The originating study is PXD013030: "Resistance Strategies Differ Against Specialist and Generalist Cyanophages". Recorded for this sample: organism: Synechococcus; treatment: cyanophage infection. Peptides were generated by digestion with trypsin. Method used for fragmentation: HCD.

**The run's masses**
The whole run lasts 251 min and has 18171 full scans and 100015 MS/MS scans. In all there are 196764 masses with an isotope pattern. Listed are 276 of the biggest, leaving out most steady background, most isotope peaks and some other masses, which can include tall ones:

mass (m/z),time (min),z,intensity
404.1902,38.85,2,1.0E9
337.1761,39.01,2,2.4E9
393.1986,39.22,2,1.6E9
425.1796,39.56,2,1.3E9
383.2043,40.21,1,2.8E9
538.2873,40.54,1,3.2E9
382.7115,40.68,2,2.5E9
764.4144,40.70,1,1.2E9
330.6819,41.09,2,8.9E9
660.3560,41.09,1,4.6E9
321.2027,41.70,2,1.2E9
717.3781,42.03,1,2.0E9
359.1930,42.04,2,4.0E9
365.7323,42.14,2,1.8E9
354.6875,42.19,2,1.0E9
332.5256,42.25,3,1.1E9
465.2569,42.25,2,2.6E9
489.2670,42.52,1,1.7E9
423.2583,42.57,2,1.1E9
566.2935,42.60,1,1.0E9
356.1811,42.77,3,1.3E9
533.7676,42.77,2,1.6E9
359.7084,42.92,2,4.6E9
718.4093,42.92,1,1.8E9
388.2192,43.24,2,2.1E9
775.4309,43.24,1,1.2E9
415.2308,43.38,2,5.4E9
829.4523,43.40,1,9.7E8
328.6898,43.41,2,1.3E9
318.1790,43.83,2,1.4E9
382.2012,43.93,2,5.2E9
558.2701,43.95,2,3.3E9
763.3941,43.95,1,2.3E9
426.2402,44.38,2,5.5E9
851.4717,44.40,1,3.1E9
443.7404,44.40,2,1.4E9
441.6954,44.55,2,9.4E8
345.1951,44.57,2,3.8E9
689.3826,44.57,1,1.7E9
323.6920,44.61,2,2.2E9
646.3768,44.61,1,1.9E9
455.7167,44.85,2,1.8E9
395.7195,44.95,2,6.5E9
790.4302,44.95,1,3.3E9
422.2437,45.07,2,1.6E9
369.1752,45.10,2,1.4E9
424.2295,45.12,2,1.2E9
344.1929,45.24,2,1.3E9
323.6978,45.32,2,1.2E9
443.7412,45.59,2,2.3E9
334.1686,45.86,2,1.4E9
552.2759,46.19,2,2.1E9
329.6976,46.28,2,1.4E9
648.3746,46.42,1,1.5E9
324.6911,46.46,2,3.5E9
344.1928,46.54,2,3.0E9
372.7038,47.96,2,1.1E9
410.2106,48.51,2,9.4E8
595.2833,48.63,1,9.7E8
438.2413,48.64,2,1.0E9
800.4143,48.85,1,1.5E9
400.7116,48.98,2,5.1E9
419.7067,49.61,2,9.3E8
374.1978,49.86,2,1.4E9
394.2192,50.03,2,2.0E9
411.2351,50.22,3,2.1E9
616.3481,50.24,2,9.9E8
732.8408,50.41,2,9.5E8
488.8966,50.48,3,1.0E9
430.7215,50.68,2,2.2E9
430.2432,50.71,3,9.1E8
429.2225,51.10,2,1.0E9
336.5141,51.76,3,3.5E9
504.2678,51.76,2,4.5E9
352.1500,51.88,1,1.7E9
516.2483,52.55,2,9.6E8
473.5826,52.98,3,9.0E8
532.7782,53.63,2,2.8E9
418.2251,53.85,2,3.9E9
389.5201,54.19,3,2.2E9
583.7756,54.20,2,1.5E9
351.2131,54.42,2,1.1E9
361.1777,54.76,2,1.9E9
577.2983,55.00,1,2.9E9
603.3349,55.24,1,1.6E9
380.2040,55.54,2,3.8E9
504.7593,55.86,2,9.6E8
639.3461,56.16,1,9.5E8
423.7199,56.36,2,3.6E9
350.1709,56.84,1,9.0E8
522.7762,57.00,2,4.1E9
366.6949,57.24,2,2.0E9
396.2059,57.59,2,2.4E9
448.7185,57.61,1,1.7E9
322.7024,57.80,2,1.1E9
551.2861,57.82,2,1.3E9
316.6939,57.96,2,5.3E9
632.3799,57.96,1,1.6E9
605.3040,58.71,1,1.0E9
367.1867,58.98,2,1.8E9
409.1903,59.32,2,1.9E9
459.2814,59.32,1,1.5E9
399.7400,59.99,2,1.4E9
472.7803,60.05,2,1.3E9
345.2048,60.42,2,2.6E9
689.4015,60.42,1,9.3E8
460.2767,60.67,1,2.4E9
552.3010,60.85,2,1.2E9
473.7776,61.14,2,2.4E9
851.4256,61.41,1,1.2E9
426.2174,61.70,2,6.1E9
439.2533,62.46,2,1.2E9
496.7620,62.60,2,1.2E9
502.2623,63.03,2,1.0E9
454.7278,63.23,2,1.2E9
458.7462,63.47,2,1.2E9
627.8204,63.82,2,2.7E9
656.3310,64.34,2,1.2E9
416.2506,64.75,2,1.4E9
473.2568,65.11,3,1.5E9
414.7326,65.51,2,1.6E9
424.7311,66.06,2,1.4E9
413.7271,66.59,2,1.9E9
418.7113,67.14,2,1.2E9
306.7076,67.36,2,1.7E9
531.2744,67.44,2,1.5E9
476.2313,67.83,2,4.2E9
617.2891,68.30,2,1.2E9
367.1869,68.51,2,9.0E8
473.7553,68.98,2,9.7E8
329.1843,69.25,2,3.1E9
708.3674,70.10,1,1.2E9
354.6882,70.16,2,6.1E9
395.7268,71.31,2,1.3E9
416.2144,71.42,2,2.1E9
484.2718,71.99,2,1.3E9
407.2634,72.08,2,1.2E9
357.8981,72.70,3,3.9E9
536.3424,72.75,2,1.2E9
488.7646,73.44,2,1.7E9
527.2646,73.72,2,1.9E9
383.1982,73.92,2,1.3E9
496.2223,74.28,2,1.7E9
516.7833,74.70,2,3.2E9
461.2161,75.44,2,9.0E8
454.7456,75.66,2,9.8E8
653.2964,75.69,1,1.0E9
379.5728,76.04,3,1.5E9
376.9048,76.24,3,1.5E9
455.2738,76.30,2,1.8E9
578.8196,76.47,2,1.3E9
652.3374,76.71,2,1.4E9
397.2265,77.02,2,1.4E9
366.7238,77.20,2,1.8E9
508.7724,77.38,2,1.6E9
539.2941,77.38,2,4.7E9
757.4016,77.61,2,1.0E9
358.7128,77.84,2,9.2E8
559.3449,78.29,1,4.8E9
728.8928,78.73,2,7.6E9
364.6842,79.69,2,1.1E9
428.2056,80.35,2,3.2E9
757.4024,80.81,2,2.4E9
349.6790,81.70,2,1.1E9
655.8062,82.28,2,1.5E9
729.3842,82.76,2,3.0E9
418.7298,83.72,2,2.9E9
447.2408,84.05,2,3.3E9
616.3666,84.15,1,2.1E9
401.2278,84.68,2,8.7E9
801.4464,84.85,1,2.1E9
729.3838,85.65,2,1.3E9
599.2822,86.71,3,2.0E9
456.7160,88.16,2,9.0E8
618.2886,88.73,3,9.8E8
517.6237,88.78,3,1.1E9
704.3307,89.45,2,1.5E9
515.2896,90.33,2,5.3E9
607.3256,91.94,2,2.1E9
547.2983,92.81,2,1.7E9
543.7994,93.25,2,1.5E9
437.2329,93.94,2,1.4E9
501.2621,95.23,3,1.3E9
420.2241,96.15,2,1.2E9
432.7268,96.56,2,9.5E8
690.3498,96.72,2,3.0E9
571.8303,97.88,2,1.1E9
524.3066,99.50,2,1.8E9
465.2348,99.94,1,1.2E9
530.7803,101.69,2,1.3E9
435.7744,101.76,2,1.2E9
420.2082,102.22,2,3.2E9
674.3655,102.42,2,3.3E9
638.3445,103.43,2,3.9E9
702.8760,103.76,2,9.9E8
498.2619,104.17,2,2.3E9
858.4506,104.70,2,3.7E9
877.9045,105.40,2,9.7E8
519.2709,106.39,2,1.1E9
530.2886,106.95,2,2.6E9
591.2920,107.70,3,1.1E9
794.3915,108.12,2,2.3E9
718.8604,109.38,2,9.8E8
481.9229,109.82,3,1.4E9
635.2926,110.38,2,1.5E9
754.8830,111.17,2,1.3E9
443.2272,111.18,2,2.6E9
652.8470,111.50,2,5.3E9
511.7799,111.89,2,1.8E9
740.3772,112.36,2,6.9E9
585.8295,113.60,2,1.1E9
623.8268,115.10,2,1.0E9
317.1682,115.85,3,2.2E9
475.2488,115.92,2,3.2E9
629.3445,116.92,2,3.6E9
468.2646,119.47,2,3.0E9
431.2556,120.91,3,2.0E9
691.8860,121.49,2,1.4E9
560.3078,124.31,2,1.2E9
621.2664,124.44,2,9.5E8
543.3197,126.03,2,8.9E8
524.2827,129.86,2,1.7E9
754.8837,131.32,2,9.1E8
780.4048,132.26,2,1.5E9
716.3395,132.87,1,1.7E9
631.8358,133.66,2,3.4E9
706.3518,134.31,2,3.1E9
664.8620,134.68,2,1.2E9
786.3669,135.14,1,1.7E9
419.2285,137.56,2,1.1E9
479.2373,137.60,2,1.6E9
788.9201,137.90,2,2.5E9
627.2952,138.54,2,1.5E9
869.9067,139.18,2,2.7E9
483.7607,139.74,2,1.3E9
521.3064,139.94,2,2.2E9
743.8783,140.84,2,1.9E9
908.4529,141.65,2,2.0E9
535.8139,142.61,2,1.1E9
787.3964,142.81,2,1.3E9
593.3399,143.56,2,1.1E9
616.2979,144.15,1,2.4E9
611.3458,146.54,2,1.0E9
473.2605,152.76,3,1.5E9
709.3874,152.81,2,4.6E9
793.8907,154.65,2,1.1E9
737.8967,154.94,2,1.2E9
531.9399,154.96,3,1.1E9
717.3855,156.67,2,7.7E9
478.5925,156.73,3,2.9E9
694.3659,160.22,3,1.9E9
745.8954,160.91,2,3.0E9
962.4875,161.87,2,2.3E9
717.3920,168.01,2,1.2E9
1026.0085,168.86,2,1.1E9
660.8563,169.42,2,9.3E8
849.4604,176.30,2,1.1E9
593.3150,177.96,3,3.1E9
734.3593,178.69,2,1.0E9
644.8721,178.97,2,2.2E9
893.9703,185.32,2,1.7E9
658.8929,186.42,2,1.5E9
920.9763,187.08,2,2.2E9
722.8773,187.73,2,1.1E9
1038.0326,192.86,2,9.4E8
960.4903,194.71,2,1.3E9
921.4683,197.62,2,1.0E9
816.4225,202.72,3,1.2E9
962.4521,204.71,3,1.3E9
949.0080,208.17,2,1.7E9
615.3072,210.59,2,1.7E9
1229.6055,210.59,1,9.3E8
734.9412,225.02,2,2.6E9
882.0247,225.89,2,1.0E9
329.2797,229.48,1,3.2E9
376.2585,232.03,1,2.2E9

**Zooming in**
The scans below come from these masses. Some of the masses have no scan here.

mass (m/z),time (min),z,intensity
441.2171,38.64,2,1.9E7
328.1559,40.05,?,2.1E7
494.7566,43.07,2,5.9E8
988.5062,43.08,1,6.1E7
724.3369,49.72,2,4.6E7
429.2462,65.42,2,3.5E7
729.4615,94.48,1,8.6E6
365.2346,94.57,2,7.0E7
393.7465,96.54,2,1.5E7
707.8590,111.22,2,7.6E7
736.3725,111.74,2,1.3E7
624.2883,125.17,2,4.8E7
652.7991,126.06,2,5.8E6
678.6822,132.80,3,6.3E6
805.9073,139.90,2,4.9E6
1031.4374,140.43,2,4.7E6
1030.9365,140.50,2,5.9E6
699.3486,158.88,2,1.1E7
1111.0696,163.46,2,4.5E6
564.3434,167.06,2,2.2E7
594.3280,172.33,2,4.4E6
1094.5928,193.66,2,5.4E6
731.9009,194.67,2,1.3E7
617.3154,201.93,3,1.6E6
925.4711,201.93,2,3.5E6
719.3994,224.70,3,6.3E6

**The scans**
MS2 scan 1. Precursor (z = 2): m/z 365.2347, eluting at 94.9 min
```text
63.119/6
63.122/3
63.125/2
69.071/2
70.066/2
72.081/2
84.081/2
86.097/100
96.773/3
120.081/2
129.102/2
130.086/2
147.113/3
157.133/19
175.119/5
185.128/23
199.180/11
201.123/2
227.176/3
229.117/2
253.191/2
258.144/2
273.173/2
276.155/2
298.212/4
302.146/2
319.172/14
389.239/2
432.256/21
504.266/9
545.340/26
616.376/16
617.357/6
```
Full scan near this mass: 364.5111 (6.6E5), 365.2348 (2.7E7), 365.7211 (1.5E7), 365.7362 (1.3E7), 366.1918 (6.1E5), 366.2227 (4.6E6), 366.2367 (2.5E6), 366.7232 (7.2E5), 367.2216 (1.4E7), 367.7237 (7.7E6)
Best candidate: IAILGSR, probability 0.95
Fragment assignments:
- immonium L/I, 86.10
- a(2)+, 157.13
- y(1)+, 175.12
- b(2)+, 185.13
- internal IL-CO, 199.18
- internal IL, 227.18
- internal LGS, 258.14
- y(5)++, 273.17
- b(3)+, 298.21
- y(3)-NH3+, 302.15
- y(3)+, 319.17
- y(4)+, 432.26
- y(5)+, 545.34
- y(6)+, 616.38

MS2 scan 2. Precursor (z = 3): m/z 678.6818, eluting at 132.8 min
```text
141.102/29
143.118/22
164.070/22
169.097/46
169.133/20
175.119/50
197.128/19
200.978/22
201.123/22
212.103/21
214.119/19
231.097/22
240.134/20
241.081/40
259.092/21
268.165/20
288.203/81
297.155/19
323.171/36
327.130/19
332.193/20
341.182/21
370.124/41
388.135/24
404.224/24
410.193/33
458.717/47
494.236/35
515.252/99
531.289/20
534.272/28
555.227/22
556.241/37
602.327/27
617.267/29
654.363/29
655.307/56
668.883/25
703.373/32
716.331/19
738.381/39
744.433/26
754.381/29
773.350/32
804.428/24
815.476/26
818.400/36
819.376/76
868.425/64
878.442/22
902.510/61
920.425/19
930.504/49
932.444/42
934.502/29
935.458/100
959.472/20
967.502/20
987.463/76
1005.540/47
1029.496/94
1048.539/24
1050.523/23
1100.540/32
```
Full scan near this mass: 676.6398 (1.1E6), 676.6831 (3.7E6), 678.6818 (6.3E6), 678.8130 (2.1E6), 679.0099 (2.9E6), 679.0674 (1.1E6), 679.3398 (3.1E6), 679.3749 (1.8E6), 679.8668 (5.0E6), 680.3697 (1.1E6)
Best candidate: LKEGYFPVAPNDTAQDIR, probability 0.99
Fragment assignments:
- y(1)+, 175.12
- internal PVA, 268.17
- y(2)+, 288.20
- internal PND, 327.13
- y(9)++, 515.25
- y(4)+, 531.29
- y(5)+, 602.33
- y(6)+, 703.37
- b(6)+, 738.38
- y(7)+, 818.40
- y(8)+, 932.44
- b(8)+, 934.50
- b(9)+, 1005.54
- y(9)+, 1029.50
- y(10)+, 1100.54

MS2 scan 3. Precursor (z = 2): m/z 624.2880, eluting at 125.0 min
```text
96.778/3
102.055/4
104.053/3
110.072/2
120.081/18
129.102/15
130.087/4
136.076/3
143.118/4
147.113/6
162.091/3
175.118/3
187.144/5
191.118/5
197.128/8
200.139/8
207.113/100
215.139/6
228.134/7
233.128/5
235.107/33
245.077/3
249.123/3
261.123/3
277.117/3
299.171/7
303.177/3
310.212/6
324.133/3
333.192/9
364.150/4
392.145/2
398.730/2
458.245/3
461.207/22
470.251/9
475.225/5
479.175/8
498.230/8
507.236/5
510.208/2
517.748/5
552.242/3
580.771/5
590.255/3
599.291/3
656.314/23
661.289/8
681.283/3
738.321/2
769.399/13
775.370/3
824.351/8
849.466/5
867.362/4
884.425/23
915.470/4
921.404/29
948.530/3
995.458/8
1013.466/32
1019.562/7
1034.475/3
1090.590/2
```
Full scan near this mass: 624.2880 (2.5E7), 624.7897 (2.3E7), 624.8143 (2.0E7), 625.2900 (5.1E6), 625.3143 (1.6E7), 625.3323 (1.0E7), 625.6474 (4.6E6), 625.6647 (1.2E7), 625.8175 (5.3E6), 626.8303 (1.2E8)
Best candidate: SFEDLGEHWK, probability 0.99
Fragment assignments:
- immonium E, 102.06
- immonium H, 110.07
- immonium F, 120.08
- y(1)-H2O+, 129.10
- y(1)-NH3+, 130.09
- y(1)+, 147.11
- a(2)+, 207.11
- b(2)+, 235.11
- internal ED, 245.08
- internal FE-CO, 249.12
- internal FE, 277.12
- y(2)+, 333.19
- b(3)+, 364.15
- internal FED, 392.15
- y(3)+, 470.25
- b(4)+, 479.18
- y(8)-H2O++, 498.23
- y(8)++, 507.24
- internal GEHW, 510.21
- y(9)++, 580.77
- y(4)+, 599.29
- y(5)+, 656.31
- y(6)+, 769.40
- y(7)+, 884.43
- y(8)-H2O+, 995.46
- y(8)+, 1013.47

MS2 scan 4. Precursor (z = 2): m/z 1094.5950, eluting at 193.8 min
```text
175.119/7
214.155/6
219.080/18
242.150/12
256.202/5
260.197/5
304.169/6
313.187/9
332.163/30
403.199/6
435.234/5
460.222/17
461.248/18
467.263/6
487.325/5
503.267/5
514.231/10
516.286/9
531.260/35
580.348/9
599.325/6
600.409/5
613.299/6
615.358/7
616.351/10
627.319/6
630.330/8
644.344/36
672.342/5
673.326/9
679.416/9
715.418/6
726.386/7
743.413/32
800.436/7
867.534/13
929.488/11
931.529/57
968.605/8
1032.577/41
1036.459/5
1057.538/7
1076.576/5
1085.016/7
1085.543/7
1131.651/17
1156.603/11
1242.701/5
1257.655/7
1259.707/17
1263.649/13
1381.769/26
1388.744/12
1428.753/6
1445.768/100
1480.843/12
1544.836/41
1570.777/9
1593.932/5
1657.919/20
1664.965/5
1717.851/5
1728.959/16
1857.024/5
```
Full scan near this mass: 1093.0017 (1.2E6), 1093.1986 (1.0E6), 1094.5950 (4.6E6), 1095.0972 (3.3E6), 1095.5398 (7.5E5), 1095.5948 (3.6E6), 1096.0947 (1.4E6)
Best candidate: M[+15.9949]ALQALVGEQVTPSM[+15.9949]LNLLK, probability 0.99
Fragment assignments:
- internal LQ-CO, 214.16
- b(2)+, 219.08
- internal LQ, 242.15
- y(2)+, 260.20
- a(3)+, 304.17
- internal ALQ, 313.19
- b(3)+, 332.16
- b(4)+, 460.22
- b(5)-CH4SO+, 467.26
- y(4)+, 487.33
- a(5)+, 503.27
- b(5)-NH3+, 514.23
- b(5)+, 531.26
- b(6)-CH4SO+, 580.35
- y(5)+, 600.41
- a(6)+, 616.35
- b(6)-NH3+, 627.32
- b(6)+, 644.34
- internal PSM[+15.9949]LNL, 672.34
- b(7)-CH4SO+, 679.42
- a(7)+, 715.42
- b(7)-NH3+, 726.39
- b(7)+, 743.41
- b(8)+, 800.44
- y(8)-CH4SO+, 867.53
- y(8)+, 931.53
- y(9)+, 1032.58
- b(10)+, 1057.54
- y(10)+, 1131.65
- b(11)+, 1156.60
- b(12)+, 1257.66
- y(11)+, 1259.71
- y(13)-CH4SO+, 1381.77
- y(12)+, 1388.74
- y(13)-NH3+, 1428.75
- y(13)+, 1445.77
- y(14)-CH4SO+, 1480.84
- y(14)+, 1544.84
- y(15)-CH4SO+, 1593.93
- y(15)+, 1657.92
- y(16)-CH4SO+, 1664.97
- y(16)+, 1728.96
- y(17)+, 1857.02

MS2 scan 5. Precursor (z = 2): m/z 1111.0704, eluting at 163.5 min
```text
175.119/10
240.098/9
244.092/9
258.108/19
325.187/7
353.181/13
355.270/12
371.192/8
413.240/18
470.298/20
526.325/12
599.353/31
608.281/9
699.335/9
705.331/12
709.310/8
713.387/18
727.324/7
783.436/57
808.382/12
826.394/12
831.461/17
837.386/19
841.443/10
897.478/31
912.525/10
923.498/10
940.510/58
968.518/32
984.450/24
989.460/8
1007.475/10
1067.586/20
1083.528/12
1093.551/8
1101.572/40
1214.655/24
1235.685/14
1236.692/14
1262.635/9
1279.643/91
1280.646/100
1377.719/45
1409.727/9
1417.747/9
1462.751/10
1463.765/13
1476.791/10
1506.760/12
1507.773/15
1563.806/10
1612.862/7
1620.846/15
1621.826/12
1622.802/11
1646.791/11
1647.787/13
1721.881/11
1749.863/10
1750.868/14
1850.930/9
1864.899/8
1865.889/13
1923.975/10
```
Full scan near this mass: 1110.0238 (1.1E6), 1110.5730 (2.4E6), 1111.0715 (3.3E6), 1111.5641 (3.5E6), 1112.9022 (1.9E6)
Best candidate: EQIETGSVYFVANPSPLNAGK, probability 0.90
Fragment assignments:
- b(2)-H2O+, 240.10
- b(2)+, 258.11
- internal PLN, 325.19
- b(3)-H2O+, 353.18
- b(3)+, 371.19
- y(6)+, 599.35
- b(7)-H2O+, 727.32
- y(8)+, 783.44
- b(8)-H2O+, 826.39
- y(9)+, 897.48
- y(10)+, 968.52
- b(9)-H2O+, 989.46
- b(9)+, 1007.48
- y(11)+, 1067.59
- y(12)+, 1214.66
- y(13)+, 1377.72
- y(14)+, 1476.79
- y(15)+, 1563.81
- y(16)+, 1620.85
- y(17)+, 1721.88
- y(18)+, 1850.93

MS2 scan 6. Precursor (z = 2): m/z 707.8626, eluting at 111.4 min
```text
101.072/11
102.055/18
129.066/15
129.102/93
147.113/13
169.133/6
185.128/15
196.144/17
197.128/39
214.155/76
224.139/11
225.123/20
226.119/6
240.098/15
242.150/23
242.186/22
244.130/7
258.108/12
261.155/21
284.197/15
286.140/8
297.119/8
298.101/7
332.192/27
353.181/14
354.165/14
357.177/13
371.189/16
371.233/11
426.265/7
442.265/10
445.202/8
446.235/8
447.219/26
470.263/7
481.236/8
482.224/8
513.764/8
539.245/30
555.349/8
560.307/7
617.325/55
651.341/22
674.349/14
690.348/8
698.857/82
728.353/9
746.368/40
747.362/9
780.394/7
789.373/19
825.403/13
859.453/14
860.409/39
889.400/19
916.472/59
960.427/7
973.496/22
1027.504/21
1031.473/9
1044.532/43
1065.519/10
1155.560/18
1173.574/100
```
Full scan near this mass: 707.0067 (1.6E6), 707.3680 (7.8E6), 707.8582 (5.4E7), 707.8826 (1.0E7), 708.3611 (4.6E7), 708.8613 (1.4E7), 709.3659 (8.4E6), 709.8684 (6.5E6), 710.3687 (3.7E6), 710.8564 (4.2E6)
Best candidate: QIEQGLEGLDANK, probability 0.99
Fragment assignments:
- a(1)+, 101.07
- immonium E, 102.06
- y(1)-H2O+, 129.10
- y(1)+, 147.11
- a(2)+, 214.16
- b(2)-H2O+, 224.14
- b(2)-NH3+, 225.12
- internal EQ-H2O, 240.10
- b(2)+, 242.15
- y(2)-NH3+, 244.13
- internal EQ, 258.11
- y(2)+, 261.16
- internal GLD, 286.14
- y(3)+, 332.19
- b(3)-H2O+, 353.18
- b(3)-NH3+, 354.17
- internal GLEG, 357.18
- b(3)+, 371.19
- y(4)+, 447.22
- b(4)-H2O+, 481.24
- b(4)-NH3+, 482.22
- y(10)-H2O++, 513.76
- b(5)-NH3+, 539.25
- y(5)+, 560.31
- y(6)+, 617.33
- b(6)-H2O+, 651.34
- precursor-H2O++, 698.86
- y(7)-H2O+, 728.35
- y(7)+, 746.37
- b(7)-H2O+, 780.39
- y(8)+, 859.45
- y(9)+, 916.47
- y(10)-NH3+, 1027.50
- y(10)+, 1044.53
- b(10)-H2O+, 1065.52
- y(11)-H2O+, 1155.56
- y(11)+, 1173.57

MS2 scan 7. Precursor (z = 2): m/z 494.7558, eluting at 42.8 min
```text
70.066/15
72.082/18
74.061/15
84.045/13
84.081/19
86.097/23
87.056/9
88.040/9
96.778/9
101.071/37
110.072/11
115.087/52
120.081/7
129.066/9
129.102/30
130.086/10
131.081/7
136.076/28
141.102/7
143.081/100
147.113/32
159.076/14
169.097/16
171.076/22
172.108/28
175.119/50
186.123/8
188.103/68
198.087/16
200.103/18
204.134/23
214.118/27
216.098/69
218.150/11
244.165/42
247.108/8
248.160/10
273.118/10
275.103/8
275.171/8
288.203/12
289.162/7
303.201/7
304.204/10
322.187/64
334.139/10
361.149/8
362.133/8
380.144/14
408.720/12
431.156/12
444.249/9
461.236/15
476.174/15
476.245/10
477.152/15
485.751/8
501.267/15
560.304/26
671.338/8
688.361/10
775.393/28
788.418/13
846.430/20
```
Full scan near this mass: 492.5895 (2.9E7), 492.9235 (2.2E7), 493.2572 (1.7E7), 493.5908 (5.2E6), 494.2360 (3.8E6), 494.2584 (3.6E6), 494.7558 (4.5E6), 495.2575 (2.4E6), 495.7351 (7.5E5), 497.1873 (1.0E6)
Best candidate: AAASQVDQAK, probability 0.99
Fragment assignments:
- immonium V, 72.08
- immonium Q-NH3, 84.05
- immonium K-NH3, 84.08
- immonium D, 88.04
- immonium Q, 101.07
- a(2)+, 115.09
- y(1)-H2O+, 129.10
- y(1)-NH3+, 130.09
- b(2)+, 143.08
- y(1)+, 147.11
- a(3)+, 186.12
- b(3)+, 214.12
- y(2)+, 218.15
- y(4)+, 461.24
- precursor-H2O++, 485.75
- y(5)+, 560.30
- y(6)-NH3+, 671.34
- y(6)+, 688.36
- y(7)+, 775.39
- y(8)+, 846.43

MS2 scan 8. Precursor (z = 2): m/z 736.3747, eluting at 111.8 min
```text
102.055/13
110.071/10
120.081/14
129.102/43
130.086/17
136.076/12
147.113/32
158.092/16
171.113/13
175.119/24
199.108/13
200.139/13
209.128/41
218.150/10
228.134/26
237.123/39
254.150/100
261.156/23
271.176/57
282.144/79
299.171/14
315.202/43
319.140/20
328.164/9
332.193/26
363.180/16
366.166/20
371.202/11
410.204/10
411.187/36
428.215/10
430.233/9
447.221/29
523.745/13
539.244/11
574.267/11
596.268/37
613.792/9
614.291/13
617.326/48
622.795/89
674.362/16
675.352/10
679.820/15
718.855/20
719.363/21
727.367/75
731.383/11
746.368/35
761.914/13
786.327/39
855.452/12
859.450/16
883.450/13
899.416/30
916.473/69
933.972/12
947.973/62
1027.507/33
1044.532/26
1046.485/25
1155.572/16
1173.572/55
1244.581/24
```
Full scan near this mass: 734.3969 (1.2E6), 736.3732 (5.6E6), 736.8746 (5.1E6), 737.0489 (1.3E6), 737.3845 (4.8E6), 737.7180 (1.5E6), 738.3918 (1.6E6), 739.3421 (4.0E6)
Best candidate: not identified

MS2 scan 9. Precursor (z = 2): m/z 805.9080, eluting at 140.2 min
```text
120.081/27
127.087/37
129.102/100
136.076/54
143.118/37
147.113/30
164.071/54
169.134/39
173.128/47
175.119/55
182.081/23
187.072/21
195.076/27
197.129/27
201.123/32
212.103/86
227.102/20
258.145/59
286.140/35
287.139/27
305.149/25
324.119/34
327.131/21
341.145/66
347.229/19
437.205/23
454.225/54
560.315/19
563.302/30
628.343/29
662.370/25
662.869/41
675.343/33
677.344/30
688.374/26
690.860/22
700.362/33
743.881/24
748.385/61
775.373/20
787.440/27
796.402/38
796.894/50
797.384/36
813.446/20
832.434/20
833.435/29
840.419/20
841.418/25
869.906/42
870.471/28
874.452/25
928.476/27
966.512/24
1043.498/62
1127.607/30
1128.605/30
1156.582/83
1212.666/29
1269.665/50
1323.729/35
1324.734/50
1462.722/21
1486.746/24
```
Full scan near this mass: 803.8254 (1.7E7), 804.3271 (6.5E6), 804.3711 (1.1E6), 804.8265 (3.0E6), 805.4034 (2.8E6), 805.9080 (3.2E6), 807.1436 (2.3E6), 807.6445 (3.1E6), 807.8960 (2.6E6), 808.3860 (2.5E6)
Best candidate: NPELLDDLHSESLK as its M+1 isotope, probability 0.99
Fragment assignments:
- y(1)-H2O+, 129.10
- y(1)+, 147.11
- b(2)-NH3+, 195.08
- b(2)+, 212.10
- b(3)-NH3+, 324.12
- b(3)+, 341.15
- y(3)+, 347.23
- b(4)-NH3+, 437.21
- b(4)+, 454.23
- y(5)+, 563.30
- y(12)-H2O++, 690.86
- y(6)+, 700.36
- y(13)++, 748.39
- precursor-H2O++, 796.40
- precursor-NH3++, 796.89
- y(7)+, 813.45
- y(8)+, 928.48
- y(9)+, 1043.50
- y(10)+, 1156.58
- y(11)+, 1269.67

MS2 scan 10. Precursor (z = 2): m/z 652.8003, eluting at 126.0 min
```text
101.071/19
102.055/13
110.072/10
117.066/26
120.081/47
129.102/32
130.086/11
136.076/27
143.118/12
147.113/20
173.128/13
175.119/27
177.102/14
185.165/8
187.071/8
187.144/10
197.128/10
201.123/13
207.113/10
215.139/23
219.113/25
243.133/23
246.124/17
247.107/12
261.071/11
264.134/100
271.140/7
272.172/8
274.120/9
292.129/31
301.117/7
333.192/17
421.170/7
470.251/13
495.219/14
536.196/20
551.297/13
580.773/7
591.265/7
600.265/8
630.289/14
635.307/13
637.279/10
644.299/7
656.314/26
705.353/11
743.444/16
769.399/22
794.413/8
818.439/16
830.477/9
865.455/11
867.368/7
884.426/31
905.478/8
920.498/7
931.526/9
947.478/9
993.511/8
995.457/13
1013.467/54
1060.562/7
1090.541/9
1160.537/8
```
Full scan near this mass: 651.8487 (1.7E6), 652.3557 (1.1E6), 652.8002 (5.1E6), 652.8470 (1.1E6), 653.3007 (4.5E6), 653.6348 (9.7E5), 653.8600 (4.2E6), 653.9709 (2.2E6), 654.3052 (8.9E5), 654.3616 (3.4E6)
Compared with scan 3, the neutral mass is about 57.02 Da heavier. Shared peaks include scan 3's y(1)+, y(2)+, y(3)+, y(5)+, y(6)+, y(7)+, y(8)+ and y(9)++. Shifted by that mass: that scan's b(2)+ to 292.13, b(3)+ to 421.17, b(4)+ to 536.20.
Best candidate: [+57.0215]-SFEDLGEHWK, probability 0.80
Fragment assignments:
- immonium E, 102.06
- immonium H, 110.07
- a(1)+, 117.07
- immonium F, 120.08
- y(1)-H2O+, 129.10
- y(1)-NH3+, 130.09
- y(1)+, 147.11
- internal GE, 187.07
- a(2)+, 264.13
- b(2)-H2O+, 274.12
- b(2)+, 292.13
- y(2)+, 333.19
- b(3)+, 421.17
- y(3)+, 470.25
- b(4)+, 536.20
- y(9)++, 580.77
- y(5)+, 656.31
- y(6)+, 769.40
- y(7)+, 884.43
- y(8)-H2O+, 995.46
- y(8)+, 1013.47
- y(9)+, 1160.54

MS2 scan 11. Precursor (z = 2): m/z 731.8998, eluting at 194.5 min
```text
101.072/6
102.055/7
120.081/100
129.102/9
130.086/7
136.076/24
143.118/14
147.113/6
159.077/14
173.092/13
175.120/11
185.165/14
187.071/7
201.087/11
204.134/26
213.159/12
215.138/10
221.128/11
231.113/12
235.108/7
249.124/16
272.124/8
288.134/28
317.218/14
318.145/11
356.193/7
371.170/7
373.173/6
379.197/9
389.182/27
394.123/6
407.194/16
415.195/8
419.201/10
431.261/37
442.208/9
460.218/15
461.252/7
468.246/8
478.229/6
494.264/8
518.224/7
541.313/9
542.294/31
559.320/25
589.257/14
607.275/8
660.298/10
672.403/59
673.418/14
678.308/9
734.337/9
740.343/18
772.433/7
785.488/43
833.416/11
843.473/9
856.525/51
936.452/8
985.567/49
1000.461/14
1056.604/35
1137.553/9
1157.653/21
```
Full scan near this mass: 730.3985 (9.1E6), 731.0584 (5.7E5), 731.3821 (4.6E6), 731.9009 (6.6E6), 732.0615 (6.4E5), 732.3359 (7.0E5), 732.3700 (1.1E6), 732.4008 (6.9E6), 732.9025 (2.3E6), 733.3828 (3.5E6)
Best candidate: unknown

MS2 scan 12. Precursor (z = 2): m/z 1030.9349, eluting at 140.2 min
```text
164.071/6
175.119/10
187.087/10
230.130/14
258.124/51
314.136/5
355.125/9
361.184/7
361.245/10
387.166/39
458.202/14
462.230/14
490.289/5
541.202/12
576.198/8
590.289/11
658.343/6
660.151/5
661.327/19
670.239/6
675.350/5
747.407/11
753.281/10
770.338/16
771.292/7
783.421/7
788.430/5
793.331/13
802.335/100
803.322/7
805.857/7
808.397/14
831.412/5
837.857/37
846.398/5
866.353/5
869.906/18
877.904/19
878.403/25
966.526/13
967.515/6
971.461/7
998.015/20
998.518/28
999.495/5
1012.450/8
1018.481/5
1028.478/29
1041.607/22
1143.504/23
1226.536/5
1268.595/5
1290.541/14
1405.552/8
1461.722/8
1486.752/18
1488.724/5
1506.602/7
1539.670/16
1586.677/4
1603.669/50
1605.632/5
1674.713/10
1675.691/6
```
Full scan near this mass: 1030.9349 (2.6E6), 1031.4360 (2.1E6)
Best candidate: AWEAPTDM[+15.9949]N[+0.9840]GYFAQTGER, probability 0.99
Fragment assignments:
- y(1)+, 175.12
- a(2)+, 230.13
- b(2)+, 258.12
- internal PTD, 314.14
- y(3)+, 361.18
- b(3)+, 387.17
- b(4)+, 458.20
- y(4)+, 462.23
- internal PTDM[+15.9949]N[+0.9840], 576.20
- y(5)+, 590.29
- y(6)+, 661.33
- y(14)-CH4SO++, 770.34
- y(14)-H2O++, 793.33
- y(14)++, 802.34
- y(15)-CH4SO++, 805.86
- y(7)+, 808.40
- y(15)++, 837.86
- y(8)+, 971.46
- y(9)+, 1028.48
- y(10)+, 1143.50
- y(11)-CH4SO+, 1226.54
- y(11)+, 1290.54
- y(12)+, 1405.55
- y(13)+, 1506.60
- y(14)-CH4SO+, 1539.67
- y(14)+, 1603.67
- y(15)+, 1674.71

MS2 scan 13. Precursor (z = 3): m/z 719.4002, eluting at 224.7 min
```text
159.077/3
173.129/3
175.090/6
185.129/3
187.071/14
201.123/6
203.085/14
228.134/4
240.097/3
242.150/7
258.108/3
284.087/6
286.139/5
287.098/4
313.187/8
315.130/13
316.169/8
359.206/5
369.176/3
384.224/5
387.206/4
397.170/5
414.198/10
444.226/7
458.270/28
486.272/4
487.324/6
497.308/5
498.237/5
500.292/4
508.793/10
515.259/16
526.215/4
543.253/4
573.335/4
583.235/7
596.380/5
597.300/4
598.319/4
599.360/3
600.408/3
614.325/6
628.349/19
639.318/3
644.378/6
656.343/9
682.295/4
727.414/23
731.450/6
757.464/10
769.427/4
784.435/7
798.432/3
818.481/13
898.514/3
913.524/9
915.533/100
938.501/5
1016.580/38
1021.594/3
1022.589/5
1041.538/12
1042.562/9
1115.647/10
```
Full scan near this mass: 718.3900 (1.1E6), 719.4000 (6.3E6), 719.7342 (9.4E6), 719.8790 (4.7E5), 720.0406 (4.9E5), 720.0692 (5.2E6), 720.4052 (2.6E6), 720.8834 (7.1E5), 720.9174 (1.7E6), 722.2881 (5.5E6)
Best candidate: MALQALVGEQVTPSMLNLLK, probability 0.99
Fragment assignments:
- internal GE-CO, 159.08
- internal VT-CO, 173.13
- a(2)+, 175.09
- internal AL, 185.13
- internal GE, 187.07
- internal VT, 201.12
- b(2)+, 203.09
- internal QV, 228.13
- internal EQ-H2O, 240.10
- internal LQ, 242.15
- internal EQ, 258.11
- internal VGE, 286.14
- internal ALQ, 313.19
- internal GEQ, 315.13
- b(3)+, 316.17
- internal ALQA, 384.22
- internal VGEQ, 414.20
- b(4)+, 444.23
- y(8)++, 458.27
- y(4)+, 487.32
- b(5)-NH3+, 498.24
- y(9)++, 508.79
- b(5)+, 515.26
- y(5)+, 600.41
- b(6)+, 628.35
- internal PSMLNL, 656.34
- b(7)+, 727.41
- y(6)+, 731.45
- b(8)+, 784.44
- y(7)+, 818.48
- y(8)-NH3+, 898.51
- y(8)+, 915.53
- y(9)+, 1016.58
- b(10)+, 1041.54
- y(10)+, 1115.65

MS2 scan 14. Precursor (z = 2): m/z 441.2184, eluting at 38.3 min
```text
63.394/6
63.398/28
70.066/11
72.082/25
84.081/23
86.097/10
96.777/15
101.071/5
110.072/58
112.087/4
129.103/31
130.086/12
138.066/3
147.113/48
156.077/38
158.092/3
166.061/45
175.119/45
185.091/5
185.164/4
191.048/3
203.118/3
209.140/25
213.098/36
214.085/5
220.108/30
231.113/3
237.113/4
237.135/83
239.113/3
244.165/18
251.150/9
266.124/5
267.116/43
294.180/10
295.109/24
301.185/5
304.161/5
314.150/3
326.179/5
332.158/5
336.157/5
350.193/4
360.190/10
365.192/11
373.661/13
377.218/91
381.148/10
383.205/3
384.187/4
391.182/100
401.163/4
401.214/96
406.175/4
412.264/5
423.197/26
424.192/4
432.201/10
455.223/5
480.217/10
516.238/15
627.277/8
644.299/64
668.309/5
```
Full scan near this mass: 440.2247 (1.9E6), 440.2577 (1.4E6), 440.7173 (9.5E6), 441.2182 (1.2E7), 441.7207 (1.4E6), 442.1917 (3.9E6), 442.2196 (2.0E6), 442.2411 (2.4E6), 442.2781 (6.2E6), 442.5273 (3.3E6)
Best candidate: VHQDPER as its M+1 isotope, probability 0.99
Fragment assignments:
- immonium P, 70.07
- immonium V, 72.08
- immonium Q, 101.07
- immonium H, 110.07
- immonium R-NH3, 112.09
- y(1)-NH3+, 158.09
- y(1)+, 175.12
- a(2)+, 209.14
- b(2)+, 237.14
- internal HQ, 266.12
- y(2)+, 304.16
- b(3)+, 365.19
- internal HQD, 381.15
- y(3)-H2O+, 383.21
- y(3)-NH3+, 384.19
- y(6)++, 391.18
- y(3)+, 401.21
- precursor-NH3++, 432.20
- b(4)+, 480.22
- y(4)+, 516.24
- y(5)-NH3+, 627.28
- y(5)+, 644.30

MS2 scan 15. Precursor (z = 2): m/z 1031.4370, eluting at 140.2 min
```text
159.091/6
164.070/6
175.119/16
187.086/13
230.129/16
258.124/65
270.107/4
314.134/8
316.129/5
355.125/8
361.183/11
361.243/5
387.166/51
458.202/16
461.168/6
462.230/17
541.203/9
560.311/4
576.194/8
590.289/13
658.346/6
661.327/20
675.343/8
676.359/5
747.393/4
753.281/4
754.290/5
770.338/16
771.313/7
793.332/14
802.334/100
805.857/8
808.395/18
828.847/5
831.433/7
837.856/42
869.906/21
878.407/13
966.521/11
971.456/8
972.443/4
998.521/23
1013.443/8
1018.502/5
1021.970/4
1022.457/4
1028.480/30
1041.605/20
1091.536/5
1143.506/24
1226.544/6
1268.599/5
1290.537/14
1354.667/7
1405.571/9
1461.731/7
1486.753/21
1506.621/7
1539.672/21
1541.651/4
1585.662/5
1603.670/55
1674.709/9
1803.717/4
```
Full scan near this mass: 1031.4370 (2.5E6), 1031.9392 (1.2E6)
Best candidate: AWEAPTDM[+15.9949]N[+0.9840]GYFAQTGER as its M+1 isotope, probability 0.90
Fragment assignments:
- immonium W, 159.09
- y(1)+, 175.12
- a(2)+, 230.13
- b(2)+, 258.12
- internal PTD, 314.13
- internal WE, 316.13
- y(3)+, 361.18
- b(3)+, 387.17
- b(4)+, 458.20
- internal PTDM[+15.9949], 461.17
- y(4)+, 462.23
- internal PTDM[+15.9949]N[+0.9840], 576.19
- y(5)+, 590.29
- y(6)+, 661.33
- y(14)-CH4SO++, 770.34
- y(14)-H2O++, 793.33
- y(14)++, 802.33
- y(15)-CH4SO++, 805.86
- y(7)+, 808.40
- y(15)-H2O++, 828.85
- y(15)++, 837.86
- y(8)+, 971.46
- y(9)+, 1028.48
- y(10)+, 1143.51
- y(11)-CH4SO+, 1226.54
- y(11)+, 1290.54
- y(12)+, 1405.57
- y(13)+, 1506.62
- y(14)-CH4SO+, 1539.67
- y(14)-H2O+, 1585.66
- y(14)+, 1603.67
- y(15)+, 1674.71

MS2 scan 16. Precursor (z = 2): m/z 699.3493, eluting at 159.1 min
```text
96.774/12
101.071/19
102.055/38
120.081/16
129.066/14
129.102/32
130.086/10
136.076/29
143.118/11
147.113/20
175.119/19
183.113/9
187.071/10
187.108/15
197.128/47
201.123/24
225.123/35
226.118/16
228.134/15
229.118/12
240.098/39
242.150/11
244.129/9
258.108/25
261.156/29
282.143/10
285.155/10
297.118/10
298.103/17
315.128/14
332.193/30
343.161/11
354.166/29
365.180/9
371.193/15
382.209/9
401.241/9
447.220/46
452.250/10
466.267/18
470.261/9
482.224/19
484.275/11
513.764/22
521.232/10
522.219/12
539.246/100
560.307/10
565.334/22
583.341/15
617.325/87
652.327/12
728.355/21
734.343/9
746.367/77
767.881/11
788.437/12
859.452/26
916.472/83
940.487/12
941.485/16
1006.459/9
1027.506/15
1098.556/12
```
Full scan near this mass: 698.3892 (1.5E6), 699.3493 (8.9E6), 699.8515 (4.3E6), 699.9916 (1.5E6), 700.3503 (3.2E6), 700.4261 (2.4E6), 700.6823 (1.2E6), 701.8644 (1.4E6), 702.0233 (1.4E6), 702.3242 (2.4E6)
Compared with scan 6, this peptide measures about 17.03 Da lighter. The peaks in common include that scan's y(2)+, y(3)+, y(4)+, y(5)+, y(6)+, y(7)+, y(8)+ and y(9)+. Shifted by that mass: scan 6's b(2)+ to 225.12, b(3)+ to 354.17.
Best candidate: [-17.0265]-QIEQGLEGLDANK, probability 0.99
Fragment assignments:
- immonium Q, 101.07
- immonium E, 102.06
- y(1)-H2O+, 129.10
- y(1)-NH3+, 130.09
- y(1)+, 147.11
- internal EG, 187.07
- a(2)+, 197.13
- internal LD-CO, 201.12
- b(2)+, 225.12
- internal LD, 229.12
- internal EQ-H2O, 240.10
- y(2)-NH3+, 244.13
- internal EQ, 258.11
- y(2)+, 261.16
- internal EQG-H2O, 297.12
- internal EQG, 315.13
- y(3)+, 332.19
- b(3)+, 354.17
- internal IEQ, 371.19
- y(4)+, 447.22
- b(4)+, 482.22
- y(10)-H2O++, 513.76
- b(5)-H2O+, 521.23
- b(5)-NH3+, 522.22
- b(5)+, 539.25
- y(5)+, 560.31
- y(6)+, 617.33
- b(6)+, 652.33
- y(7)-H2O+, 728.36
- y(7)+, 746.37
- y(8)+, 859.45
- y(9)+, 916.47
- y(10)-NH3+, 1027.51

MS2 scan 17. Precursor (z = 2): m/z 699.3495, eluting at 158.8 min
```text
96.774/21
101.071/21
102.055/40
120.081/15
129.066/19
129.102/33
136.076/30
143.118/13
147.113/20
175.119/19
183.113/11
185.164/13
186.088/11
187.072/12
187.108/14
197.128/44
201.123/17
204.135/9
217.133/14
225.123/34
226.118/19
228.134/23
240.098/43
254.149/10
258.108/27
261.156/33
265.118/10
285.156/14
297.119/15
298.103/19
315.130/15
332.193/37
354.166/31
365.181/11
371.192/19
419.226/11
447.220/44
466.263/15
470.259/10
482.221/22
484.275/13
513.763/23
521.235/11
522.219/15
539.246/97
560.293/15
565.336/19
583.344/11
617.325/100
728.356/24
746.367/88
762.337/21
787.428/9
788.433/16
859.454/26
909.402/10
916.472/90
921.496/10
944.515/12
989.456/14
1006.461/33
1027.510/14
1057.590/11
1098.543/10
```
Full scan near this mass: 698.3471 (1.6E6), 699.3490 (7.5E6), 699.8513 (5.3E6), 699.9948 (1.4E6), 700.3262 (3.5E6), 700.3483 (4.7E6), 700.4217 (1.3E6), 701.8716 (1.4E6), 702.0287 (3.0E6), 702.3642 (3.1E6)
Same precursor as scan 16 and at about the same time. Shared peaks include scan 16's y(1)+, y(2)+, y(3)+, y(4)+, y(6)+, y(7)+, y(8)+ and y(9)+.
Best candidate: [-17.0265]-QIEQGLEGLDANK, probability 0.99
Fragment assignments:
- immonium Q, 101.07
- immonium E, 102.06
- y(1)-H2O+, 129.10
- y(1)+, 147.11
- internal QG, 186.09
- internal EG, 187.07
- a(2)+, 197.13
- b(2)+, 225.12
- internal EQ-H2O, 240.10
- internal EQ, 258.11
- y(2)+, 261.16
- internal EQG-H2O, 297.12
- internal EQG, 315.13
- y(3)+, 332.19
- b(3)+, 354.17
- internal IEQ, 371.19
- y(4)+, 447.22
- b(4)+, 482.22
- y(10)-H2O++, 513.76
- b(5)-H2O+, 521.24
- b(5)-NH3+, 522.22
- b(5)+, 539.25
- y(6)+, 617.33
- y(7)-H2O+, 728.36
- y(7)+, 746.37
- y(8)+, 859.45
- y(9)+, 916.47
- y(10)-NH3+, 1027.51

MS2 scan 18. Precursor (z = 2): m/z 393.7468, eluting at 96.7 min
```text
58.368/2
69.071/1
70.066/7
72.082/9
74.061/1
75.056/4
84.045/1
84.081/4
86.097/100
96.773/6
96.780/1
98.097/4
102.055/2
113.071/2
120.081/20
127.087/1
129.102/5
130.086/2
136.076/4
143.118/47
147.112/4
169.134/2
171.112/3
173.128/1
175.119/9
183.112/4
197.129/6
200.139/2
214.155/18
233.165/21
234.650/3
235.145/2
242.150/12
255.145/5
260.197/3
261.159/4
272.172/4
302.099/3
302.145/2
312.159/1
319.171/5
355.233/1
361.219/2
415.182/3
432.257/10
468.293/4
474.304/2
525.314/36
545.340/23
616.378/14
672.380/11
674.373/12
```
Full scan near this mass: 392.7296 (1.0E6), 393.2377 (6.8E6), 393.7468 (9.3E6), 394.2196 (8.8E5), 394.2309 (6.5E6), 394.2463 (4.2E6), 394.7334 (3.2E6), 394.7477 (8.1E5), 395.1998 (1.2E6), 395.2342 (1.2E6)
Relative to scan 1, the neutral mass is about 57.02 Da heavier. Shared peaks include scan 1's y(1)+, y(3)+, y(4)+, y(5)+ and y(6)+. Shifted by that mass: scan 1's b(2)+ to 242.15, b(3)+ to 355.23.
Best candidate: [+57.0215]-IAILGSR, probability 0.85
Fragment assignments:
- immonium L/I, 86.10
- a(1)+, 143.12
- b(1)+, 171.11
- y(1)+, 175.12
- a(2)+, 214.16
- b(2)+, 242.15
- y(3)-NH3+, 302.15
- y(3)+, 319.17
- b(3)+, 355.23
- y(4)+, 432.26
- y(5)+, 545.34
- y(6)+, 616.38

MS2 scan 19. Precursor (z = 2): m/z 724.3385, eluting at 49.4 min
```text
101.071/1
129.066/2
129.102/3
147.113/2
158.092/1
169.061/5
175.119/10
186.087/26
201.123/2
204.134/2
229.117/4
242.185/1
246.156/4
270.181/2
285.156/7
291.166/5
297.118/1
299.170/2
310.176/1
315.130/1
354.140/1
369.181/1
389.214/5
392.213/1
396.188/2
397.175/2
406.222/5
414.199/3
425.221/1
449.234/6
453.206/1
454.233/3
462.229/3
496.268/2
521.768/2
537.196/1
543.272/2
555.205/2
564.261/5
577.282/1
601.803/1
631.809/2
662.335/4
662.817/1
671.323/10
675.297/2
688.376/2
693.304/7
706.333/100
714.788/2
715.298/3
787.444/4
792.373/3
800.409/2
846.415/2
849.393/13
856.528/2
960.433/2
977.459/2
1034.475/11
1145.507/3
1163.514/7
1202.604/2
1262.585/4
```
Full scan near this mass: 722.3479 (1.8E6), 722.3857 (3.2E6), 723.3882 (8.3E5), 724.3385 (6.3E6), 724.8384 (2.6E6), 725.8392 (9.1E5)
Best candidate: none found

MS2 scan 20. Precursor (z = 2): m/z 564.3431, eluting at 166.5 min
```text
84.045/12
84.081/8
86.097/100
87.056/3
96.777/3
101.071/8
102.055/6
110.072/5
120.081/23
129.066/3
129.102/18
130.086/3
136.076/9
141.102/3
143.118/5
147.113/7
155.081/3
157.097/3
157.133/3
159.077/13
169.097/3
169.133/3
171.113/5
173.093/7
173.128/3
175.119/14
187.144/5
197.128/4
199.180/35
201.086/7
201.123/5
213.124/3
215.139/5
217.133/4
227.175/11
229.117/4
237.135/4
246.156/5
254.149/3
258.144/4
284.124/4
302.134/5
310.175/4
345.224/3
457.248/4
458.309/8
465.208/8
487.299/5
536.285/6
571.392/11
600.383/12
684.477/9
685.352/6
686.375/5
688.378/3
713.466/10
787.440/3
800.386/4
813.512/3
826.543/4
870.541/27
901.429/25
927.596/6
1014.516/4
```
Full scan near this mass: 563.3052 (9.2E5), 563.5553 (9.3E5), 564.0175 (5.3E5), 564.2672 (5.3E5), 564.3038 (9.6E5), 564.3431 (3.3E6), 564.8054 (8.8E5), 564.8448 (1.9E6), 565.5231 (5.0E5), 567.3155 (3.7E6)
Best candidate: TGVGELLLVAR, probability 0.99
Fragment assignments:
- immonium E-H2O, 84.05
- immonium L/I, 86.10
- immonium E, 102.06
- b(2)+, 159.08
- y(1)+, 175.12
- y(2)+, 246.16
- b(3)+, 258.14
- y(3)+, 345.22
- y(4)+, 458.31
- y(5)+, 571.39
- y(6)+, 684.48
- y(7)+, 813.51
- y(8)+, 870.54

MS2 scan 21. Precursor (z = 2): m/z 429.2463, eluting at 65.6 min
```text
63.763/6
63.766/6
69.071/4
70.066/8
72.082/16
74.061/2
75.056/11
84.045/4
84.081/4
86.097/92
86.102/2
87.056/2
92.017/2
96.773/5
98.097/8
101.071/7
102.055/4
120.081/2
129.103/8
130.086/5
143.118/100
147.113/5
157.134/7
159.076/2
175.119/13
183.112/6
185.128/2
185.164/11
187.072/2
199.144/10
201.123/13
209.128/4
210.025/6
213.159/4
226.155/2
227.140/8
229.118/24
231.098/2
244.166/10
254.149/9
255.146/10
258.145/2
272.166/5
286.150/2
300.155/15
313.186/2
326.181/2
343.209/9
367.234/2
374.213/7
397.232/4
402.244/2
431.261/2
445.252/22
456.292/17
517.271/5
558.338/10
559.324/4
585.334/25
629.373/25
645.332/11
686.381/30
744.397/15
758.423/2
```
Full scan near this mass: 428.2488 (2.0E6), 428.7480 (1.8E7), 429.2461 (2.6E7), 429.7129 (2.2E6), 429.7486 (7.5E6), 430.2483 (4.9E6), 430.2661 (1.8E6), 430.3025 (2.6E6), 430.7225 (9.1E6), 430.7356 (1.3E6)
Best candidate: IDALAAQR, probability 0.99
Fragment assignments:
- immonium Q-NH3, 84.05
- immonium L/I, 86.10
- immonium Q, 101.07
- y(1)+, 175.12
- a(2)+, 201.12
- b(2)+, 229.12
- y(2)-NH3+, 286.15
- b(3)+, 300.16
- y(3)+, 374.21
- y(4)+, 445.25
- y(5)+, 558.34
- y(6)+, 629.37
- y(7)+, 744.40

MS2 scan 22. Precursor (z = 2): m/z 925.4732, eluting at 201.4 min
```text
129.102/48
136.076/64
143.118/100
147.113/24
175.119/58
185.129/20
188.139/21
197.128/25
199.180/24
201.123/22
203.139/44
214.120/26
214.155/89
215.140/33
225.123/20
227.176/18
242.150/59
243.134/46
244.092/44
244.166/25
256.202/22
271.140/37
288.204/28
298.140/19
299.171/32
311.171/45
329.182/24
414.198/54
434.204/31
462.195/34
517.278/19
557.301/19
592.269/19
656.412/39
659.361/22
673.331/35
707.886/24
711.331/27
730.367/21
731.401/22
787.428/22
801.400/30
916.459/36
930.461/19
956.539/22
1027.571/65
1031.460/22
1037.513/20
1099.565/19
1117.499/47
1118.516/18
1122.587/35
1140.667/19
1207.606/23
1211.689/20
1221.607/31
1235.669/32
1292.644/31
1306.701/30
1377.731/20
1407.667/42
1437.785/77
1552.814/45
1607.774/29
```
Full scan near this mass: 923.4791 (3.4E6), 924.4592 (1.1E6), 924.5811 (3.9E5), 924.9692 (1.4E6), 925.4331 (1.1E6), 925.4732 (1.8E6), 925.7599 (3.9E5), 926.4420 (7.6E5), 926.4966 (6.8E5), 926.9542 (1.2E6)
Best candidate: DQAGTAALDYLTLDINR, probability 0.99
Fragment assignments:
- immonium Y, 136.08
- y(1)+, 175.12
- b(2)+, 244.09
- y(4)+, 517.28
- b(8)-NH3+, 711.33
- y(6)+, 731.40
- precursor-H2O++, 916.46
- y(9)+, 1122.59
- y(10)+, 1235.67
- y(11)+, 1306.70
- y(12)+, 1377.73

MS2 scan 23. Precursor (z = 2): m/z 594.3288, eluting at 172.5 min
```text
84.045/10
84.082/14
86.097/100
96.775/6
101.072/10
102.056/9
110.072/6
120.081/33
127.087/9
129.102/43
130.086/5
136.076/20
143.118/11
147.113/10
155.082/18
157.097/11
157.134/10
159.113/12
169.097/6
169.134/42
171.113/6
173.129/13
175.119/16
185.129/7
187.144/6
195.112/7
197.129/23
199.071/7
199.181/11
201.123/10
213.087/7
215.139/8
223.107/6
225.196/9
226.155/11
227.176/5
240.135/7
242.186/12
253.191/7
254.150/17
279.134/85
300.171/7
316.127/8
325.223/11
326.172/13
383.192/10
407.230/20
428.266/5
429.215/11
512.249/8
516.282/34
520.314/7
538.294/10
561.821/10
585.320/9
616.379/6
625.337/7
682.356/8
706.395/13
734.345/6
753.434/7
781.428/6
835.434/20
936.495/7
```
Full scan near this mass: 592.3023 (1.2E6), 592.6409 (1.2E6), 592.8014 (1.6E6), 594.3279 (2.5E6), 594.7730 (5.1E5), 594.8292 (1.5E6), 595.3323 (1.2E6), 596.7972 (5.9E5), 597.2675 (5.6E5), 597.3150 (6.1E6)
Best candidate: VGPVEWLKPY, probability 0.99
Fragment assignments:
- immonium E-H2O, 84.05
- immonium K-NH3, 84.08
- immonium L/I, 86.10
- immonium E, 102.06
- internal GP-CO, 127.09
- a(2)+, 129.10
- immonium Y, 136.08
- internal GP, 155.08
- b(2)+, 157.10
- internal PV-CO, 169.13
- internal PV, 197.13
- a(3)+, 226.16
- internal LK, 242.19
- b(3)+, 254.15
- y(2)+, 279.13
- internal WL, 300.17
- internal EW, 316.13
- internal PVE, 326.17
- internal GPVE, 383.19
- y(3)+, 407.23
- internal WLK, 428.27
- internal EWL, 429.22
- internal PVEW, 512.25
- y(8)++, 516.28
- y(4)+, 520.31
- precursor-H2O++, 585.32
- internal PVEWL, 625.34
- y(5)+, 706.40
- a(7)+, 753.43
- b(7)+, 781.43
- y(6)+, 835.43

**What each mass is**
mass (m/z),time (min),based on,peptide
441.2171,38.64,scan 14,VHQDPER as its M+1 isotope
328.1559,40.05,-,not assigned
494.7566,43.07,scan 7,AAASQVDQAK
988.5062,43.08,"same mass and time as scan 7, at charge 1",AAASQVDQAK
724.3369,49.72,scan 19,not assigned
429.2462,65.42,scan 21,IDALAAQR
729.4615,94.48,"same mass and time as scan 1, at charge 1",IAILGSR
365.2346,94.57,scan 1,IAILGSR
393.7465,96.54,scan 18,[+57.0215]-IAILGSR
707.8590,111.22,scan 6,QIEQGLEGLDANK
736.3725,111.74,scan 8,not assigned
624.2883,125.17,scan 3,SFEDLGEHWK
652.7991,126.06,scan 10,[+57.0215]-SFEDLGEHWK (uncertain)
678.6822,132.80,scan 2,LKEGYFPVAPNDTAQDIR
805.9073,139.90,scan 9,NPELLDDLHSESLK as its M+1 isotope
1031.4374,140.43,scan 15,AWEAPTDM[+15.9949]N[+0.9840]GYFAQTGER as its M+1 isotope
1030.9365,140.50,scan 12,AWEAPTDM[+15.9949]N[+0.9840]GYFAQTGER
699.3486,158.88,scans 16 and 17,[-17.0265]-QIEQGLEGLDANK
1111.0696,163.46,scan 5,EQIETGSVYFVANPSPLNAGK
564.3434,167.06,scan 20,TGVGELLLVAR
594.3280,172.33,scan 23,VGPVEWLKPY
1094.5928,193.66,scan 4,M[+15.9949]ALQALVGEQVTPSM[+15.9949]LNLLK
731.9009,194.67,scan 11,not assigned
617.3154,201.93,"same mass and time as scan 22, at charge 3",DQAGTAALDYLTLDINR
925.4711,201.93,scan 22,DQAGTAALDYLTLDINR
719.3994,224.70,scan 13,MALQALVGEQVTPSMLNLLK